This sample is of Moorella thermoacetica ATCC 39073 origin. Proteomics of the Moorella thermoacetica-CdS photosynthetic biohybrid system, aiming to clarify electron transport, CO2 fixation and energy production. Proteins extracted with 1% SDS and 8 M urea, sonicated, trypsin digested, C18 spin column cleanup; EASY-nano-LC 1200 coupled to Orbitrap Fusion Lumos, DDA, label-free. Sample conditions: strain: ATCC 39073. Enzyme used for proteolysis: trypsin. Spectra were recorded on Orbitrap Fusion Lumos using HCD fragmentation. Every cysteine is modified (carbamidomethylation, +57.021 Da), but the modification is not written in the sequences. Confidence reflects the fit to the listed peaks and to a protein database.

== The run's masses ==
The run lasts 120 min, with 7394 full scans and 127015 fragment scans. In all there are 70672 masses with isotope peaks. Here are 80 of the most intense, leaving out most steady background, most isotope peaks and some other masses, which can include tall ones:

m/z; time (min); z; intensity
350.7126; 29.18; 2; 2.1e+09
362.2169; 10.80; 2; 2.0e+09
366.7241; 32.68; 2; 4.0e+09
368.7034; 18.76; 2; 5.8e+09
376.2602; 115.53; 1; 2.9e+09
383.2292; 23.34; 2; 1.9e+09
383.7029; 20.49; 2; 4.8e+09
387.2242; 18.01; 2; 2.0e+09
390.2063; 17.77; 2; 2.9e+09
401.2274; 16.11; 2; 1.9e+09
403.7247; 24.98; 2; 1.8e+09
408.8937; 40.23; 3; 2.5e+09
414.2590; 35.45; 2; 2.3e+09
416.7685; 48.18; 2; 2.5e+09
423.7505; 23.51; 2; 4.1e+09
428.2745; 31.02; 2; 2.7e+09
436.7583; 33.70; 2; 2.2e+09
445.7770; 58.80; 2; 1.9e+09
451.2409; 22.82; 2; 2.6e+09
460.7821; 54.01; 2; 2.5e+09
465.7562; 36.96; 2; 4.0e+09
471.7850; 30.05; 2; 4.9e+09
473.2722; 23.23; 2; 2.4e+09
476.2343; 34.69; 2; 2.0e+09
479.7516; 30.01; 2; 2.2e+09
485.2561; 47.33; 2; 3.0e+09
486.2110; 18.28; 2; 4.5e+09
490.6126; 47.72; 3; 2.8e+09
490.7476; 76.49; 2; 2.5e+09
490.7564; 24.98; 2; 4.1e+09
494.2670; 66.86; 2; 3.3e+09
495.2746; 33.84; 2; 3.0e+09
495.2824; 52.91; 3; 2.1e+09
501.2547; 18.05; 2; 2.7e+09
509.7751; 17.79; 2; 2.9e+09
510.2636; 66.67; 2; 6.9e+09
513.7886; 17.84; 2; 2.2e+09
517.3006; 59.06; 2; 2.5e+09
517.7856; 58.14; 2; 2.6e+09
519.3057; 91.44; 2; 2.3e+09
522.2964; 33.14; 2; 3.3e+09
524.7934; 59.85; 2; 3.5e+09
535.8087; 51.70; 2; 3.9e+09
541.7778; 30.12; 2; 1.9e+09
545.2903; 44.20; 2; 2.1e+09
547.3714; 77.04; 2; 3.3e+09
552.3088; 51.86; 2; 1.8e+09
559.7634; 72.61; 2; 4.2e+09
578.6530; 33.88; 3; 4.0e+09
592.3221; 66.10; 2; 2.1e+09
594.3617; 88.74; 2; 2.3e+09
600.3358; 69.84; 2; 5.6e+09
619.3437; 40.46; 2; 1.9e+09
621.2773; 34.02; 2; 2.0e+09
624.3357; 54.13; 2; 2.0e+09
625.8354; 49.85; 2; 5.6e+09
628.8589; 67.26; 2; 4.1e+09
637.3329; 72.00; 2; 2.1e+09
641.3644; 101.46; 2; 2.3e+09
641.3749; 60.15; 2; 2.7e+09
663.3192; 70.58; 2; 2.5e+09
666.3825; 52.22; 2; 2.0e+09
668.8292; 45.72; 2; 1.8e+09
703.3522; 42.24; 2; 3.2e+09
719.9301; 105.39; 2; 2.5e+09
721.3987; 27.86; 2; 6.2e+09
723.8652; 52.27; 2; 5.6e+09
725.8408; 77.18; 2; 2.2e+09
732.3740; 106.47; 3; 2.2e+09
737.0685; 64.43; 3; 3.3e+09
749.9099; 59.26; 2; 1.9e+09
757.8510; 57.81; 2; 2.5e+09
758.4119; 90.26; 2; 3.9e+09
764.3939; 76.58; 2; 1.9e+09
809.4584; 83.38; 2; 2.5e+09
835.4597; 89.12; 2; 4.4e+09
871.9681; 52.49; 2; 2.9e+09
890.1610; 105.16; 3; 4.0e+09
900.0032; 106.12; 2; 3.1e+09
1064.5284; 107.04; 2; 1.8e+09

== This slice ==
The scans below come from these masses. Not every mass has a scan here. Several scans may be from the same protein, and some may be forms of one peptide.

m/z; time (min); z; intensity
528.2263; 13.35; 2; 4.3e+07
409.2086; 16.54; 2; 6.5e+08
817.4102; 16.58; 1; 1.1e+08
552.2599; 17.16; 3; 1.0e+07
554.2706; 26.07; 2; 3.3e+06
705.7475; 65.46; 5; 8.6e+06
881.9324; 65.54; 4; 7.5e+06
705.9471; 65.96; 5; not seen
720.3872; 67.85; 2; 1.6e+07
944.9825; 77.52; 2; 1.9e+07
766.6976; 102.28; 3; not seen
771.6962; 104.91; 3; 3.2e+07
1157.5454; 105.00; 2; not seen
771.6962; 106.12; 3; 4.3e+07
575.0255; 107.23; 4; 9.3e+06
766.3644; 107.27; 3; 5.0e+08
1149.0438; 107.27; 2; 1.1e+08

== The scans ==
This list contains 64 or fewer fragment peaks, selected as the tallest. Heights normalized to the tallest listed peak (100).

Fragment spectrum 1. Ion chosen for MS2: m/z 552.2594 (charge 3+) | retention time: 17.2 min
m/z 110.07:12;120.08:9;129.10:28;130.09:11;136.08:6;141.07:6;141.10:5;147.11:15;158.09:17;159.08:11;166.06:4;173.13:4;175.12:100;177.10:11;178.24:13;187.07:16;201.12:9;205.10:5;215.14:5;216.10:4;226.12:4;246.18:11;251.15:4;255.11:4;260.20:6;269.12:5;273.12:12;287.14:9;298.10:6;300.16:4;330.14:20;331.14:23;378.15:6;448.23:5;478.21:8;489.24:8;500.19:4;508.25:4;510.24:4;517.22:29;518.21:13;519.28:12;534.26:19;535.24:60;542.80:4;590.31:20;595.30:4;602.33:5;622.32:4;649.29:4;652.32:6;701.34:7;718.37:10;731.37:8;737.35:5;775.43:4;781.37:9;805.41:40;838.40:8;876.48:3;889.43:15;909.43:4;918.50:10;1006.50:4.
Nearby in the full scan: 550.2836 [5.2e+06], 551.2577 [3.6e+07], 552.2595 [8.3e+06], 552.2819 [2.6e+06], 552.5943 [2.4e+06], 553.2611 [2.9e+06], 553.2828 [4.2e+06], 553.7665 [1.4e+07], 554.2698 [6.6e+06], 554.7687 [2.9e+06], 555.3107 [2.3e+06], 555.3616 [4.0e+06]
Shortlist: {"IHCHTPATDASSMVK": 0.99}
Source protein: Dissimilatory sulfite reductase beta subunit (Moth_1600, Q2RI33)
Explained peaks:
y1: 147.11
y2: 246.18
y6: 622.32
y7: 737.35
y8: 838.40
y9: 909.43
y10: 1006.50
b2: 251.15
b5: 649.29
b9++: 517.22
y1-H2O: 129.10
y1-NH3: 130.09
y5-NH3: 534.26
immonium H: 110.07

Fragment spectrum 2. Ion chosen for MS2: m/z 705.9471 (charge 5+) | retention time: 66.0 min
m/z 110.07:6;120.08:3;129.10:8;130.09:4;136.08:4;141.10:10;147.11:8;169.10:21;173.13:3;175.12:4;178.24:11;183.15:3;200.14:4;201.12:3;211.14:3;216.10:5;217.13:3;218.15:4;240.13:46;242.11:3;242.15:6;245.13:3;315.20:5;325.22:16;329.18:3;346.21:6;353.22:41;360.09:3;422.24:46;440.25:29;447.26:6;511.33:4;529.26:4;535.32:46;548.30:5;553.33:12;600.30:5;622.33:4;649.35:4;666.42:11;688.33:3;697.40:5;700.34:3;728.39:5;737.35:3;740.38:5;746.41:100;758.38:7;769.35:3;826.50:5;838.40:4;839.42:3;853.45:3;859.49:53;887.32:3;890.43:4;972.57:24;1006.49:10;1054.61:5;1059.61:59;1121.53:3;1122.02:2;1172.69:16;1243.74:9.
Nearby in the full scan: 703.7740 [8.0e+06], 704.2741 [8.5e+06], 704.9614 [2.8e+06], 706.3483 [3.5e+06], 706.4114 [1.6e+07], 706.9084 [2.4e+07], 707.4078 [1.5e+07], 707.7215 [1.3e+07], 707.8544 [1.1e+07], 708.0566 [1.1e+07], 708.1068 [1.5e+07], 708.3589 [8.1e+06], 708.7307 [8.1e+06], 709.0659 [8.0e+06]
Shortlist: {"FPIGGTGAGVTNIVHTQGYIHCHTPATDASSMVK selected as M+1": 0.55, "FPIGGTGAGVTN[Deamidated]IVHTQGYIHCHTPATDASSMVK": 0.05}
The extra dalton could be deamidation or an isotope peak.
Source protein: Dissimilatory sulfite reductase beta subunit (Moth_1600, Q2RI33), if the peptide is right
Explained peaks for the leading candidate:
y1: 147.11
y6: 622.33
y7: 737.35
y8: 838.40
y10: 1006.49
b2: 245.13
b9: 758.38
y1-H2O: 129.10
y1-NH3: 130.09
b9-H2O: 740.38
a2: 217.13
immonium H: 110.07
immonium F: 120.08
immonium Y: 136.08

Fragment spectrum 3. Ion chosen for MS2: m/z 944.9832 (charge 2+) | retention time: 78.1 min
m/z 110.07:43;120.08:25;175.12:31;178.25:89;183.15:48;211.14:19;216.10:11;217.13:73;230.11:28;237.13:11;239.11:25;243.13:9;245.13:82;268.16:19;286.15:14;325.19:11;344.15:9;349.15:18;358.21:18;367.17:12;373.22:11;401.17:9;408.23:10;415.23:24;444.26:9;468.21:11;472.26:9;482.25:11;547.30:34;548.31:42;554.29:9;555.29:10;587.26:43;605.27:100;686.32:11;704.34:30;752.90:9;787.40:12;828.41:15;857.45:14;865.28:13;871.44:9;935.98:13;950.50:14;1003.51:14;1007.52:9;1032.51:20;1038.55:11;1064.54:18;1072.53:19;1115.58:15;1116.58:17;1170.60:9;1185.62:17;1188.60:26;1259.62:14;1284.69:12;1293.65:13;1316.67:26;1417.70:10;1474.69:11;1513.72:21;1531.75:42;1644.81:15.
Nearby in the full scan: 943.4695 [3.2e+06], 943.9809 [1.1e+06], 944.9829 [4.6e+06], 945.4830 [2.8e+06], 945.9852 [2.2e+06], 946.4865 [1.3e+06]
Shortlist: {"FPIGGTGAGVTNIVHTQGY": 0.99}
Source protein: Dissimilatory sulfite reductase beta subunit (Moth_1600, Q2RI33)
Explained peaks:
y3: 367.17
y4: 468.21
y5: 605.27
y6: 704.34
y9: 1032.51
y11: 1188.60
y12: 1259.62
y13: 1316.67
y14: 1417.70
y16: 1531.75
y17: 1644.81
y18++: 871.44
b2: 245.13
b3: 358.21
b4: 415.23
b5: 472.26
b10: 857.45
b12: 1072.53
b13: 1185.62
b14: 1284.69
y3-H2O: 349.15
y5-H2O: 587.26
y6-H2O: 686.32
y11-H2O: 1170.60
y16-H2O: 1513.72
b6-H2O: 555.29
b16-H2O++: 752.90
a2: 217.13
a5: 444.26
precursor-H2O++: 935.98
int PI-CO: 183.15
int PI: 211.14
int TN: 216.10
int TQ: 230.11
int VH: 237.13
int HT: 239.11
int PIG: 268.16
int PIGG: 325.19
immonium H: 110.07
immonium F: 120.08

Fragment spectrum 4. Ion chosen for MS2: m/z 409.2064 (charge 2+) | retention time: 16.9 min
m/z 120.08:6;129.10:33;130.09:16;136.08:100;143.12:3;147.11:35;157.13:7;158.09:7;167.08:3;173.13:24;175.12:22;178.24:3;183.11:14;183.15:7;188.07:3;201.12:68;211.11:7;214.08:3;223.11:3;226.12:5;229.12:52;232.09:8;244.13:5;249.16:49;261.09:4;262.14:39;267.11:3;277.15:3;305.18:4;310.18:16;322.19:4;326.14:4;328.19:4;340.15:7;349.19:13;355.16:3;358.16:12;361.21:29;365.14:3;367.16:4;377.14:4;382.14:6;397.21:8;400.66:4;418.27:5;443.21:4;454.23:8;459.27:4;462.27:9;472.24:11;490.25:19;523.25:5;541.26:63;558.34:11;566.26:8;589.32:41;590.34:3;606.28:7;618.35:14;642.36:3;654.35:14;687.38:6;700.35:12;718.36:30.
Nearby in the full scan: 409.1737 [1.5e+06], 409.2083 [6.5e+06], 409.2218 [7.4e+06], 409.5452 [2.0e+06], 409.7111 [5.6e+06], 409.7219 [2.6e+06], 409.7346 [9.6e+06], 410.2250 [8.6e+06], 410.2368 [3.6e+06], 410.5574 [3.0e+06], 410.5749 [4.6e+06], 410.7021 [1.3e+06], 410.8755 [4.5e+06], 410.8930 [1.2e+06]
Shortlist: {"YISGSYK": 0.90}
Source protein: Dissimilatory sulfite reductase beta subunit (Moth_1600, Q2RI33)
Explained peaks:
y1: 147.11
y2: 310.18
y3: 397.21
y4: 454.23
y5: 541.26
y6: 654.35
b2: 277.15
y1-H2O: 129.10
y1-NH3: 130.09
y5-H2O: 523.25
a2: 249.16
int SGS-H2O: 214.08
int SGS: 232.09
immonium Y: 136.08
Another precursor seems to contribute: VEVEVDK, 2+, precursor 409.22. Ions: b2 229.12, y2 262.14, b3 328.19, y3 361.21, y4 490.25, y5 589.32, y6 718.36

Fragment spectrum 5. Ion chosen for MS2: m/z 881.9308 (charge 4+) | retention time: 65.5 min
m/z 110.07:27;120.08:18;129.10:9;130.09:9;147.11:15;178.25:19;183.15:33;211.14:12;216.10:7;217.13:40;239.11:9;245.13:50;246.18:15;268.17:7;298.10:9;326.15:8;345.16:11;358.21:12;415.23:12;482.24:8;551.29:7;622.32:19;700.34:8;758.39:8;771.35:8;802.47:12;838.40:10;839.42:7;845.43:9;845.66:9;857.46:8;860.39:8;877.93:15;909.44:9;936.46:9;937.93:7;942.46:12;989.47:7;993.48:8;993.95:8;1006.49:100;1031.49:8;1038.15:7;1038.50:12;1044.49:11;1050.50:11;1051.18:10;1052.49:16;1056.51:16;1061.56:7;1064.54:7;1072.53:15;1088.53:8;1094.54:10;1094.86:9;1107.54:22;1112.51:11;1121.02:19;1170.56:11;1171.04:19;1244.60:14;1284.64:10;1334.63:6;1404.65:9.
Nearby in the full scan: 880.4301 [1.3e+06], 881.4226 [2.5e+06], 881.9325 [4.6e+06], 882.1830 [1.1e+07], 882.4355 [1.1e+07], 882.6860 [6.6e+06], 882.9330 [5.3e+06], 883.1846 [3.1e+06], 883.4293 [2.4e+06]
Against scan 3, the neutral mass is about 1635.74 Da heavier. The peaks in common include that scan's b2, b3, b4, b10 and b12.
Shortlist: {"FPIGGTGAGVTNIVHTQGYIHCHTPATDASSMVK": 0.99}
Source protein: Dissimilatory sulfite reductase beta subunit (Moth_1600, Q2RI33)
Explained peaks:
y1: 147.11
y2: 246.18
y5: 551.29
y6: 622.32
y8: 838.40
y9: 909.44
y10: 1006.49
y11: 1107.54
y12: 1244.60
y14++: 771.35
y17++: 937.93
y19++: 1052.49
y20++: 1121.02
y21++: 1170.56
y24++: 1334.63
y31+++: 1056.51
b2: 245.13
b3: 358.21
b4: 415.23
b9: 758.39
b10: 857.46
b12: 1072.53
y1-H2O: 129.10
y1-NH3: 130.09
y10-NH3: 989.47
y20-NH3++: 1112.51
b18-H2O++: 845.43
a2: 217.13
int PI-CO: 183.15
int PI: 211.14
int TN: 216.10
int HT: 239.11
int PIG: 268.17
int HC: 298.10
immonium H: 110.07
immonium F: 120.08

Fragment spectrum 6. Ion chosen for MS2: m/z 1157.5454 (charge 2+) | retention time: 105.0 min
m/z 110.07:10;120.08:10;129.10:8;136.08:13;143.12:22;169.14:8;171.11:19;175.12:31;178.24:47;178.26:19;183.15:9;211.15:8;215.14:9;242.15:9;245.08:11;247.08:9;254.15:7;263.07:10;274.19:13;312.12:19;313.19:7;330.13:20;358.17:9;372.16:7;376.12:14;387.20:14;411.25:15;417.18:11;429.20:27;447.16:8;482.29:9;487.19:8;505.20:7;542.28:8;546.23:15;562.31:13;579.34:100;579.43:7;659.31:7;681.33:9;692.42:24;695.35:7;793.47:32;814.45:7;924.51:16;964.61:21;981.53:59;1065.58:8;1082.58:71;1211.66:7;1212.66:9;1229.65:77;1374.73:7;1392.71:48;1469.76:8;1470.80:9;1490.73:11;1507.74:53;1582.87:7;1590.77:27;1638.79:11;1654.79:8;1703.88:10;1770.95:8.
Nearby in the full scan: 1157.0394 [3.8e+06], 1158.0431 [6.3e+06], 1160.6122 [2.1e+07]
Shortlist: {"AVMDELM[Oxidation]DYFTGMTLPAHVR selected as M+1": 0.99}
Source protein: Dissimilatory sulfite reductase beta subunit (Moth_1600, Q2RI33)
Explained peaks:
y1: 175.12
y2: 274.19
y3: 411.25
y4: 482.29
y5: 579.34
y6: 692.42
y7: 793.47
y8: 924.51
y9: 981.53
y10: 1082.58
y11: 1229.65
y12: 1392.71
y13: 1507.74
y14: 1654.79
b2: 171.11
b4: 417.18
b5: 546.23
b6: 659.31
y5-NH3: 562.31
y13-NH3: 1490.73
y14-CH4SO: 1590.77
a2: 143.12
int LP-CO: 183.15
int LP: 211.15
int TL: 215.14
int DE: 245.08
int MD: 247.08
int M[Oxidation]D: 263.07
int MDE: 376.12
immonium H: 110.07
immonium F: 120.08
immonium Y: 136.08

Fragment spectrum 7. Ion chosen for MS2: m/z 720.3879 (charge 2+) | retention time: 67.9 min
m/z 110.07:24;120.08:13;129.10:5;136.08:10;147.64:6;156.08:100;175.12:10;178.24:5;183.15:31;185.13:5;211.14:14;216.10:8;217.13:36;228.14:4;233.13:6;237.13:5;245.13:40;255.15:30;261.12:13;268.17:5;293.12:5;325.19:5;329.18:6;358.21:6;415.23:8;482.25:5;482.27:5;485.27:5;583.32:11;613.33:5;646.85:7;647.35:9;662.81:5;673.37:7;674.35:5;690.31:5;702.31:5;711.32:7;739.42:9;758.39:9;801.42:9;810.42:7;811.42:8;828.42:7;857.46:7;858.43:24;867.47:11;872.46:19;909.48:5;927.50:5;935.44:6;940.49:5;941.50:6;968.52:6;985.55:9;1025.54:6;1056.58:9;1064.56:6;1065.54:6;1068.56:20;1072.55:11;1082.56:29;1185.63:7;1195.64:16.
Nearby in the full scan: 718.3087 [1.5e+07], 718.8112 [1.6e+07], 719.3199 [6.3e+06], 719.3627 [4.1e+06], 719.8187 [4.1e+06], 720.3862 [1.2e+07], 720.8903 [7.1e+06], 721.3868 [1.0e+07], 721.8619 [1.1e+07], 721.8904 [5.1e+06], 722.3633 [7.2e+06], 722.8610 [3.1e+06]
Against scan 3, the neutral mass is about 449.19 Da lighter. Shared peaks include scan 3's b2, b3, b4, b10, b12 and b13. Moved by the same mass: scan 3's y5 to 156.08 (y1 here), y6 to 255.15 (y2 here), y9 to 583.32 (y5 here), y11 to 739.42 (y7 here), y13 to 867.47 (y9 here).
Shortlist: {"FPIGGTGAGVTNIVH": 0.99}
Source protein: Dissimilatory sulfite reductase beta subunit (Moth_1600, Q2RI33)
Explained peaks:
y1: 156.08
y2: 255.15
y4: 482.27
y5: 583.32
y7: 739.42
y9: 867.47
y10: 968.52
y11: 1025.54
y12: 1082.56
y13: 1195.64
y14++: 646.85
b2: 245.13
b3: 358.21
b4: 415.23
b9: 758.39
b10: 857.46
b12: 1072.55
b13: 1185.63
y2-H2O: 237.13
y12-H2O: 1064.56
y12-NH3: 1065.54
b11-H2O: 940.49
a2: 217.13
int PI-CO: 183.15
int PI: 211.14
int TN: 216.10
int NI: 228.14
int PIG: 268.17
int PIGG: 325.19
int TNI: 329.18
immonium H: 110.07
immonium F: 120.08
y14++ iso1: 647.35
b11-H2O iso1: 941.50

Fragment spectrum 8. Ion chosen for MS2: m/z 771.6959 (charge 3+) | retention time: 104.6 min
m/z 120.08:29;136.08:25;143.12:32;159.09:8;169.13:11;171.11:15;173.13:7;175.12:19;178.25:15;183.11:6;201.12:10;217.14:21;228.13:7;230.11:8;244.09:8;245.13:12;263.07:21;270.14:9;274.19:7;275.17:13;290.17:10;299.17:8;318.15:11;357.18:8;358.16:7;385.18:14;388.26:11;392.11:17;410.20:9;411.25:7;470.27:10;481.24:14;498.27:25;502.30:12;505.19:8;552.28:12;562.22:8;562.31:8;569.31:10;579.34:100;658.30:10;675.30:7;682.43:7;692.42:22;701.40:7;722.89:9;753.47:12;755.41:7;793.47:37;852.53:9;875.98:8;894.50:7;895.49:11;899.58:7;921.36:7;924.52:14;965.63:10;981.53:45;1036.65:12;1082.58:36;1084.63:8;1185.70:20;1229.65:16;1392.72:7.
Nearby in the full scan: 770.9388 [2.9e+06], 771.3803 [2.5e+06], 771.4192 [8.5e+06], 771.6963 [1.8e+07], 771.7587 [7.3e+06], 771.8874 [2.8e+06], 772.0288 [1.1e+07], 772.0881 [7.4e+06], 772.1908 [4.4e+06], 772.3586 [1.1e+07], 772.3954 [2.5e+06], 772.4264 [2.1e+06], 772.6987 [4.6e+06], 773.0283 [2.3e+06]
Shortlist: {"AVM[Oxidation]DELMDYFTGMTLPAHVR": 0.98}
Source protein: Dissimilatory sulfite reductase beta subunit (Moth_1600, Q2RI33)
Explained peaks:
y1: 175.12
y2: 274.19
y3: 411.25
y5: 579.34
y5++: 290.17
y6: 692.42
y7: 793.47
y8: 924.52
y9: 981.53
y10: 1082.58
y11: 1229.65
y12: 1392.72
b2: 171.11
b3: 318.15
b5: 562.22
b8: 921.36
y5-NH3: 562.31
a2: 143.12
int LM-CO: 217.14
int LM: 245.13
int M[Oxidation]D: 263.07
int DEL: 358.16
int M[Oxidation]DE: 392.11
int M[Oxidation]DEL: 505.19
immonium F: 120.08
immonium Y: 136.08

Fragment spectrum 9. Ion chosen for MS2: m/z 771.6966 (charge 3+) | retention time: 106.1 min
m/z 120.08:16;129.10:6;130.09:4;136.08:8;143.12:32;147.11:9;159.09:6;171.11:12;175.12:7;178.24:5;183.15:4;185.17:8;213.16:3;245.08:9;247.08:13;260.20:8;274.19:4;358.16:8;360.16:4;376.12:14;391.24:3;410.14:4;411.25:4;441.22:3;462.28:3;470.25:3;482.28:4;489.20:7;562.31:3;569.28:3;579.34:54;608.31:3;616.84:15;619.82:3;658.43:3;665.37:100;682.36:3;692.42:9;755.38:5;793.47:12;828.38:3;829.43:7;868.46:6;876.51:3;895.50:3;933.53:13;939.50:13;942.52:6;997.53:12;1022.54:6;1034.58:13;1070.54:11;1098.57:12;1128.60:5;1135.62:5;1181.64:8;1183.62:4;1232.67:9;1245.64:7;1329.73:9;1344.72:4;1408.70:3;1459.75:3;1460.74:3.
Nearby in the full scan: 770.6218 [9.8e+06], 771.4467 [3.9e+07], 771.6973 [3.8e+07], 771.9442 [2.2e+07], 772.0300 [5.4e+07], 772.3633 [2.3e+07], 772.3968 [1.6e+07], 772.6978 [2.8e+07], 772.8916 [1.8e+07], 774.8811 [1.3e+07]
Same precursor as scan 8. A modification may sit on another residue here, which would move the fragments between the two sites. The peaks in common include scan 8's b2, y1, y2, y3, y5, y6 and y7.
Shortlist: {"AVMDELMDYFTGM[Oxidation]TLPAHVR": 0.99}
Source protein: Dissimilatory sulfite reductase beta subunit (Moth_1600, Q2RI33)
Explained peaks:
y1: 175.12
y2: 274.19
y3: 411.25
y4: 482.28
y5: 579.34
y6: 692.42
y7: 793.47
y9: 997.53
y10: 1098.57
y11: 1245.64
y12: 1408.70
b2: 171.11
y5-NH3: 562.31
y9-CH4SO: 933.53
y10-CH4SO: 1034.58
y11-CH4SO: 1181.64
y12-CH4SO: 1344.72
a2: 143.12
int DEL: 358.16
int LMD: 360.16
int MDE: 376.12
int MDY: 410.14
int MDEL: 489.20
immonium F: 120.08
immonium Y: 136.08
Another precursor seems to contribute: VIPPLGNEFIAMLK, 2+, precursor 771.44. Ions: y1 147.11, b2 213.16, y2 260.20, y3 391.24, y9 1022.54, y10 1135.62, y11 1232.67, y12 1329.73

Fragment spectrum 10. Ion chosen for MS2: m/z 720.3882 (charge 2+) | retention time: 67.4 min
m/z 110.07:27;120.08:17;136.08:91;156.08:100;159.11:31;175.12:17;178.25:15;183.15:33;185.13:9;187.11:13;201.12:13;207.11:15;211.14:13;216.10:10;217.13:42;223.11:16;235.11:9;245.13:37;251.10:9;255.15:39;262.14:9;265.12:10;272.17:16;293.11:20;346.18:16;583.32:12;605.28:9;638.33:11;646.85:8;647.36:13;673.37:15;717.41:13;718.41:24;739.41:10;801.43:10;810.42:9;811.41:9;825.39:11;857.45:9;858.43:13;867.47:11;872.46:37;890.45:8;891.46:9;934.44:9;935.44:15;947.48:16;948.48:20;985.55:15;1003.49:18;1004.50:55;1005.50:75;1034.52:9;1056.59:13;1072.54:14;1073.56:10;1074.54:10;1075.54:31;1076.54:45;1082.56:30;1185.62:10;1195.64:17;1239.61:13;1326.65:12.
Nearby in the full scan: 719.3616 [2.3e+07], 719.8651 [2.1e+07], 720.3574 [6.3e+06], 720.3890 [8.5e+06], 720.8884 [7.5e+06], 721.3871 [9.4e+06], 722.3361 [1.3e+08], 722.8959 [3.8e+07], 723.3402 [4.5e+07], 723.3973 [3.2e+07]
The same precursor as scan 7 and at about the same time. Recurring here: that scan's y1, y2, y5, y7, y9, y12, y13 and y14++.
Shortlist: {"FPIGGTGAGVTNIVH": 0.99}
Source protein: Dissimilatory sulfite reductase beta subunit (Moth_1600, Q2RI33)
Explained peaks:
y1: 156.08
y2: 255.15
y5: 583.32
y7: 739.41
y9: 867.47
y12: 1082.56
y13: 1195.64
y14++: 646.85
b2: 245.13
b10: 857.45
b12: 1072.54
b13: 1185.62
a2: 217.13
int GGT: 216.10
immonium H: 110.07
immonium F: 120.08

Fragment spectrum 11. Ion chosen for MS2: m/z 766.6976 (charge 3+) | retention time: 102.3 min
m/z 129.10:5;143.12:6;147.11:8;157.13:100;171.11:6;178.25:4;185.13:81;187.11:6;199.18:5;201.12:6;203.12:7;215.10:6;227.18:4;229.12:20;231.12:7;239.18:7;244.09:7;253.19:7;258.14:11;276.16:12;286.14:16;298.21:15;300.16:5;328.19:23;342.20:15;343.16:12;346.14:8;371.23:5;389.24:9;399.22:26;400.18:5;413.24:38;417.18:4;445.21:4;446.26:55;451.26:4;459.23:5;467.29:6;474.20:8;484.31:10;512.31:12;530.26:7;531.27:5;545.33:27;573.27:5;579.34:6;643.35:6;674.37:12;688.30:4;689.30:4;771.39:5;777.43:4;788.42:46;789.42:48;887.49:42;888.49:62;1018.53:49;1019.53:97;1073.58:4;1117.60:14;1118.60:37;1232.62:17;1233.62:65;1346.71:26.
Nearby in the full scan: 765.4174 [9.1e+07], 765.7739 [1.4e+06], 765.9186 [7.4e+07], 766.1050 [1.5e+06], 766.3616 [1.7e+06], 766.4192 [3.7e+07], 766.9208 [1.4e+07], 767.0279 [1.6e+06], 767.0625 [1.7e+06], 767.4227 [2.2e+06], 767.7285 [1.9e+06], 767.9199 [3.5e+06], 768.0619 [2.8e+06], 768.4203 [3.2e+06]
Shortlist: {"AVMDELMDYFTGMTLPAHVR selected as M+1": 0.40}
Source protein: Dissimilatory sulfite reductase beta subunit (Moth_1600, Q2RI33), if the peptide is right
Explained peaks:
y5: 579.34
b2: 171.11
b4: 417.18
a2: 143.12

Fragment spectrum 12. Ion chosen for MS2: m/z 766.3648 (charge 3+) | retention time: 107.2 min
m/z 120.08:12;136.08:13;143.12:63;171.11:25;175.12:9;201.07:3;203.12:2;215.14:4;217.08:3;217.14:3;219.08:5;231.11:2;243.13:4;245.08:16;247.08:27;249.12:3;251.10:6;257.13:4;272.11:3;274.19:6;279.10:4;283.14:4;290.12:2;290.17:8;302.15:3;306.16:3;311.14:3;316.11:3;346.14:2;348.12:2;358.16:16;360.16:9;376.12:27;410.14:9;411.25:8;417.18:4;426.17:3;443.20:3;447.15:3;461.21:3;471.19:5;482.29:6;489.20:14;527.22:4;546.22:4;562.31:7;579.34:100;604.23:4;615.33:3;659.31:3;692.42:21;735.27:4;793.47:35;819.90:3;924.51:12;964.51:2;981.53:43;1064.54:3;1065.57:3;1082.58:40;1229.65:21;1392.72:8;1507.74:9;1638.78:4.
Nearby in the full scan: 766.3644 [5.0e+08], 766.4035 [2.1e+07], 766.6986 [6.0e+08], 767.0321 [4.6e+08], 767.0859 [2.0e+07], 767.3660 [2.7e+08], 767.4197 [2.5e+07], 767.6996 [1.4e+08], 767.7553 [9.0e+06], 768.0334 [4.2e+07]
Compared with scan 8, the neutral mass is about 15.99 Da lighter. Shared peaks include scan 8's y5++, y6, y7, y8, y9, y10, y11 and y12. Moved by the same mass: that scan's b3 to 302.15, b5 to 546.22.
Shortlist: {"AVMDELMDYFTGMTLPAHVR": 0.99}
Source protein: Dissimilatory sulfite reductase beta subunit (Moth_1600, Q2RI33)
Explained peaks:
y1: 175.12
y2: 274.19
y3: 411.25
y4: 482.29
y5: 579.34
y5++: 290.17
y6: 692.42
y7: 793.47
y8: 924.51
y9: 981.53
y10: 1082.58
y11: 1229.65
y11++: 615.33
y12: 1392.72
y13: 1507.74
y14: 1638.78
y14++: 819.90
b2: 171.11
b3: 302.15
b4: 417.18
b5: 546.22
b6: 659.31
y5-NH3: 562.31
y9-NH3: 964.51
a2: 143.12
int VM-CO: 203.12
int TL: 215.14
int DE-CO: 217.08
int MD-CO: 219.08
int VM: 231.11
int EL: 243.13
int DE: 245.08
int MD: 247.08
int FT: 249.12
int DY-CO: 251.10
int TGM-H2O: 272.11
int DY: 279.10
int YF-CO: 283.14
int TGM: 290.12
int PAH: 306.16
int YF: 311.14
int VMD: 346.14
int DEL: 358.16
int LMD: 360.16
int MDE: 376.12
int MDY: 410.14
int DYF: 426.17
int MDEL: 489.20
int DYFT: 527.22
immonium F: 120.08
immonium Y: 136.08

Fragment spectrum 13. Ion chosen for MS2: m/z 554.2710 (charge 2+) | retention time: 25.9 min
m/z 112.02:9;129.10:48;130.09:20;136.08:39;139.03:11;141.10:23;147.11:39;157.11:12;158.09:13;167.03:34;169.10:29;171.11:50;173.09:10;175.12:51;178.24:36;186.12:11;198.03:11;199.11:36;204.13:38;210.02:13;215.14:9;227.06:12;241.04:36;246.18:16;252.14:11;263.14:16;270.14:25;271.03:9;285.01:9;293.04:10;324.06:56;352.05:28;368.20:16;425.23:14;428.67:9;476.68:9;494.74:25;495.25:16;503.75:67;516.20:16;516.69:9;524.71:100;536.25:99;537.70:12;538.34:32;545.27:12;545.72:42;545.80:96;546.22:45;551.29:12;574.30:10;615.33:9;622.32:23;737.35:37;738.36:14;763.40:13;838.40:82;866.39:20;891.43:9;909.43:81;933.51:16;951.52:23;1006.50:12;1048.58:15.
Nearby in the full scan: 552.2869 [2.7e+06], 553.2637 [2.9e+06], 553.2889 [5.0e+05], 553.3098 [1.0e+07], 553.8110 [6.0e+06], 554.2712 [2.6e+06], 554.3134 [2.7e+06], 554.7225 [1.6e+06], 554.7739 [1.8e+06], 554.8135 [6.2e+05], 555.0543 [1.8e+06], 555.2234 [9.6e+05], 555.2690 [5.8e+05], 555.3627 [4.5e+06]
Relative to scan 1, the neutral mass is about 547.23 Da lighter. The peaks in common include that scan's y1, y2, y6, y7, y8, y9 and y10.
Shortlist: {"TPATDASSMVK": 0.99}
Source protein: Dissimilatory sulfite reductase beta subunit (Moth_1600, Q2RI33)
Explained peaks:
y1: 147.11
y2: 246.18
y5: 551.29
y6: 622.32
y7: 737.35
y8: 838.40
y9: 909.43
y10: 1006.50
y10++: 503.75
b2: 199.11
b3: 270.14
y1-H2O: 129.10
y1-NH3: 130.09
y9-H2O: 891.43
y10-H2O++: 494.74
b3-H2O: 252.14
a2: 171.11

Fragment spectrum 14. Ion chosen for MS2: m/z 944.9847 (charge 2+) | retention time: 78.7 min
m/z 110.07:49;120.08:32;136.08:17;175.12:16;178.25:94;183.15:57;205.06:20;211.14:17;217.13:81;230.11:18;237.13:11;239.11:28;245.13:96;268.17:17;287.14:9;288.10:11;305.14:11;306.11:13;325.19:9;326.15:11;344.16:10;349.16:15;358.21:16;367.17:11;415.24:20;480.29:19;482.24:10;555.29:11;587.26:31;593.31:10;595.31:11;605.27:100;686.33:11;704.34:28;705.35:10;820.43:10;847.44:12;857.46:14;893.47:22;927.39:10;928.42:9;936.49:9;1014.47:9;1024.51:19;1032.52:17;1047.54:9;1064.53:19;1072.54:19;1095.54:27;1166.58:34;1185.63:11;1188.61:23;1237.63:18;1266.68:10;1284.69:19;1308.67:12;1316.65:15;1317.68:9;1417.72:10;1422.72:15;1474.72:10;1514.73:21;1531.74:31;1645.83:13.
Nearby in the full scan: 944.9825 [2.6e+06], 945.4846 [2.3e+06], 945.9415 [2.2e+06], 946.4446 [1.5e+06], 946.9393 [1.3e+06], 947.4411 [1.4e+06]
The same precursor as scan 3. Shared peaks include that scan's y3, y5, y6, y9, y11, y13, y14 and y16.
Shortlist: {"FPIGGTGAGVTNIVHTQGY": 0.99}
Source protein: Dissimilatory sulfite reductase beta subunit (Moth_1600, Q2RI33)
Explained peaks:
y3: 367.17
y5: 605.27
y6: 704.34
y9: 1032.52
y11: 1188.61
y13: 1316.65
y14: 1417.72
y15: 1474.72
y16: 1531.74
b2: 245.13
b3: 358.21
b4: 415.24
b10: 857.46
b12: 1072.54
b13: 1185.63
b14: 1284.69
y5-H2O: 587.26
y6-H2O: 686.33
y16-NH3: 1514.73
b6-H2O: 555.29
b14-H2O: 1266.68
a2: 217.13
int PI-CO: 183.15
int PI: 211.14
int TQ: 230.11
int VH: 237.13
int HT: 239.11
int PIG: 268.17
int TQG: 287.14
int PIGG: 325.19
immonium H: 110.07
immonium F: 120.08
immonium Y: 136.08

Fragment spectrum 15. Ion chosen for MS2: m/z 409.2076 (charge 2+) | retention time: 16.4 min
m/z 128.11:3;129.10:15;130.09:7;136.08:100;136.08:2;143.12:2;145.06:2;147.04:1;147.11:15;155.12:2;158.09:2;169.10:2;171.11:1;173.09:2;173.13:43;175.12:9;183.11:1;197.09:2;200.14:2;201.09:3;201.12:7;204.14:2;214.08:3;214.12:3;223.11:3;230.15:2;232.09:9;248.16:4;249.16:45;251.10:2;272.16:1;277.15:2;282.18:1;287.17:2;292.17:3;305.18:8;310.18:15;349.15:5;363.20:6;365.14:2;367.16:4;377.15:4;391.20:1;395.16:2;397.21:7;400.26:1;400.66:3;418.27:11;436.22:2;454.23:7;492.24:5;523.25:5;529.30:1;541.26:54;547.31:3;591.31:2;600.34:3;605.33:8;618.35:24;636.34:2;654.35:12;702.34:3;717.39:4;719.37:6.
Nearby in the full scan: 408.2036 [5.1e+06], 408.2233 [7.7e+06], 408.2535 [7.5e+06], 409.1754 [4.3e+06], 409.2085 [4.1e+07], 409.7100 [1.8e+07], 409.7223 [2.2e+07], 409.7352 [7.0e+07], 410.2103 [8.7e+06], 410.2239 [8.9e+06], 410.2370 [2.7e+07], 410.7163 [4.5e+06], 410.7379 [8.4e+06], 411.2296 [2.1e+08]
Same precursor as scan 4. The peaks in common include scan 4's b2, y1, y2, y3, y4, y5 and y6.
Shortlist: {"YISGSYK": 0.99}
Source protein: Dissimilatory sulfite reductase beta subunit (Moth_1600, Q2RI33)
Explained peaks:
y1: 147.11
y2: 310.18
y3: 397.21
y4: 454.23
y5: 541.26
y6: 654.35
b2: 277.15
y1-H2O: 129.10
y1-NH3: 130.09
y2-H2O: 292.17
y4-H2O: 436.22
y5-H2O: 523.25
y6-H2O: 636.34
a2: 249.16
int SG: 145.06
int SGS-H2O: 214.08
int SY-CO: 223.11
int SGS: 232.09
int SY: 251.10
int SGSY: 395.16
immonium Y: 136.08
Another precursor seems to contribute: TVAELGTK, 2+, precursor 409.73. Ions: b2 201.12, y2 248.16, y3 305.18, y4 418.27, y5 547.31, y6 618.35

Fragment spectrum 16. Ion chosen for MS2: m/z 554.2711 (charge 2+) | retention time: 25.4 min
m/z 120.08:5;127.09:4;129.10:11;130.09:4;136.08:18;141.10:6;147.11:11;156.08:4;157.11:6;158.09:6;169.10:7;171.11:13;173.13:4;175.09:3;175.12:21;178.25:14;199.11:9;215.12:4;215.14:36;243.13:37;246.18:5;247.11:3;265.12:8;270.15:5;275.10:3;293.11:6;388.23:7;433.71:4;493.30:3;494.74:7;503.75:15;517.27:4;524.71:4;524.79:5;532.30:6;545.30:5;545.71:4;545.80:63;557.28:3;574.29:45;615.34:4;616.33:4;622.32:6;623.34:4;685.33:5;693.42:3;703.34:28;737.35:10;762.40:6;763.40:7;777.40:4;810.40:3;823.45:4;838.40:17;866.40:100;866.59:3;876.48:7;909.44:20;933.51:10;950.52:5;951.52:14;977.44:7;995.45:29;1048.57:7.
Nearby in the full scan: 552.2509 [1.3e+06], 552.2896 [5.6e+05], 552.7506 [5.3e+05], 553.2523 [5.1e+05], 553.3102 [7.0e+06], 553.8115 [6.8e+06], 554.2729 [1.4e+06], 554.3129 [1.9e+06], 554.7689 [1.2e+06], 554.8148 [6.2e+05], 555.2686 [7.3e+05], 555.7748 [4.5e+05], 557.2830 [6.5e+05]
Same precursor as scan 13 and at about the same time. Shared peaks include that scan's b3, y1, y2, y6, y7, y8, y9 and y10++.
Shortlist: {"TPATDASSMVK": 0.99}
Source protein: Dissimilatory sulfite reductase beta subunit (Moth_1600, Q2RI33)
Explained peaks:
y1: 147.11
y2: 246.18
y6: 622.32
y7: 737.35
y8: 838.40
y9: 909.44
y10++: 503.75
b2: 199.11
b3: 270.15
y1-H2O: 129.10
y1-NH3: 130.09
y10-H2O++: 494.74
a2: 171.11

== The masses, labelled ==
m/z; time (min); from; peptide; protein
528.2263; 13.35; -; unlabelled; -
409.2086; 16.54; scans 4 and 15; YISGSYK; Dissimilatory sulfite reductase beta subunit (Q2RI33)
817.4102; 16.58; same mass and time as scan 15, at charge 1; YISGSYK; Dissimilatory sulfite reductase beta subunit (Q2RI33)
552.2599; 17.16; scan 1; IHCHTPATDASSMVK; Dissimilatory sulfite reductase beta subunit (Q2RI33)
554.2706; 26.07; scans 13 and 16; TPATDASSMVK; Dissimilatory sulfite reductase beta subunit (Q2RI33)
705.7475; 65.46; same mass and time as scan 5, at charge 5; FPIGGTGAGVTNIVHTQGYIHCHTPATDASSMVK; Dissimilatory sulfite reductase beta subunit (Q2RI33)
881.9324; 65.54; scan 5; FPIGGTGAGVTNIVHTQGYIHCHTPATDASSMVK; Dissimilatory sulfite reductase beta subunit (Q2RI33)
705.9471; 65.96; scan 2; FPIGGTGAGVTNIVHTQGYIHCHTPATDASSMVK selected as M+1 (uncertain); Dissimilatory sulfite reductase beta subunit (Q2RI33), if the peptide is right
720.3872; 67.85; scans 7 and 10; FPIGGTGAGVTNIVH; Dissimilatory sulfite reductase beta subunit (Q2RI33)
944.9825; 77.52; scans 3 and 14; FPIGGTGAGVTNIVHTQGY; Dissimilatory sulfite reductase beta subunit (Q2RI33)
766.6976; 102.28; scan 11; AVMDELMDYFTGMTLPAHVR selected as M+1 (only a guess); Dissimilatory sulfite reductase beta subunit (Q2RI33), if the peptide is right
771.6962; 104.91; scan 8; AVM[Oxidation]DELMDYFTGMTLPAHVR; Dissimilatory sulfite reductase beta subunit (Q2RI33)
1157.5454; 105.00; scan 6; AVMDELM[Oxidation]DYFTGMTLPAHVR selected as M+1; Dissimilatory sulfite reductase beta subunit (Q2RI33)
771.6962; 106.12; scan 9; AVMDELMDYFTGM[Oxidation]TLPAHVR; Dissimilatory sulfite reductase beta subunit (Q2RI33)
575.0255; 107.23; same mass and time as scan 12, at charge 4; AVMDELMDYFTGMTLPAHVR; Dissimilatory sulfite reductase beta subunit (Q2RI33)
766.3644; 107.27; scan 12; AVMDELMDYFTGMTLPAHVR; Dissimilatory sulfite reductase beta subunit (Q2RI33)
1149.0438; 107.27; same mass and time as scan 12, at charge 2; AVMDELMDYFTGMTLPAHVR; Dissimilatory sulfite reductase beta subunit (Q2RI33)

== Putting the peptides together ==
- Scans 1, 3, 4, 5, 6, 7, 8, 9, 10, 12, 13, 14, 15 and 16: 7 peptides of Dissimilatory sulfite reductase beta subunit (Moth_1600, Q2RI33). These scans cover residues 126-186 of its 395 residues. Scans 2 and 11 may belong here too.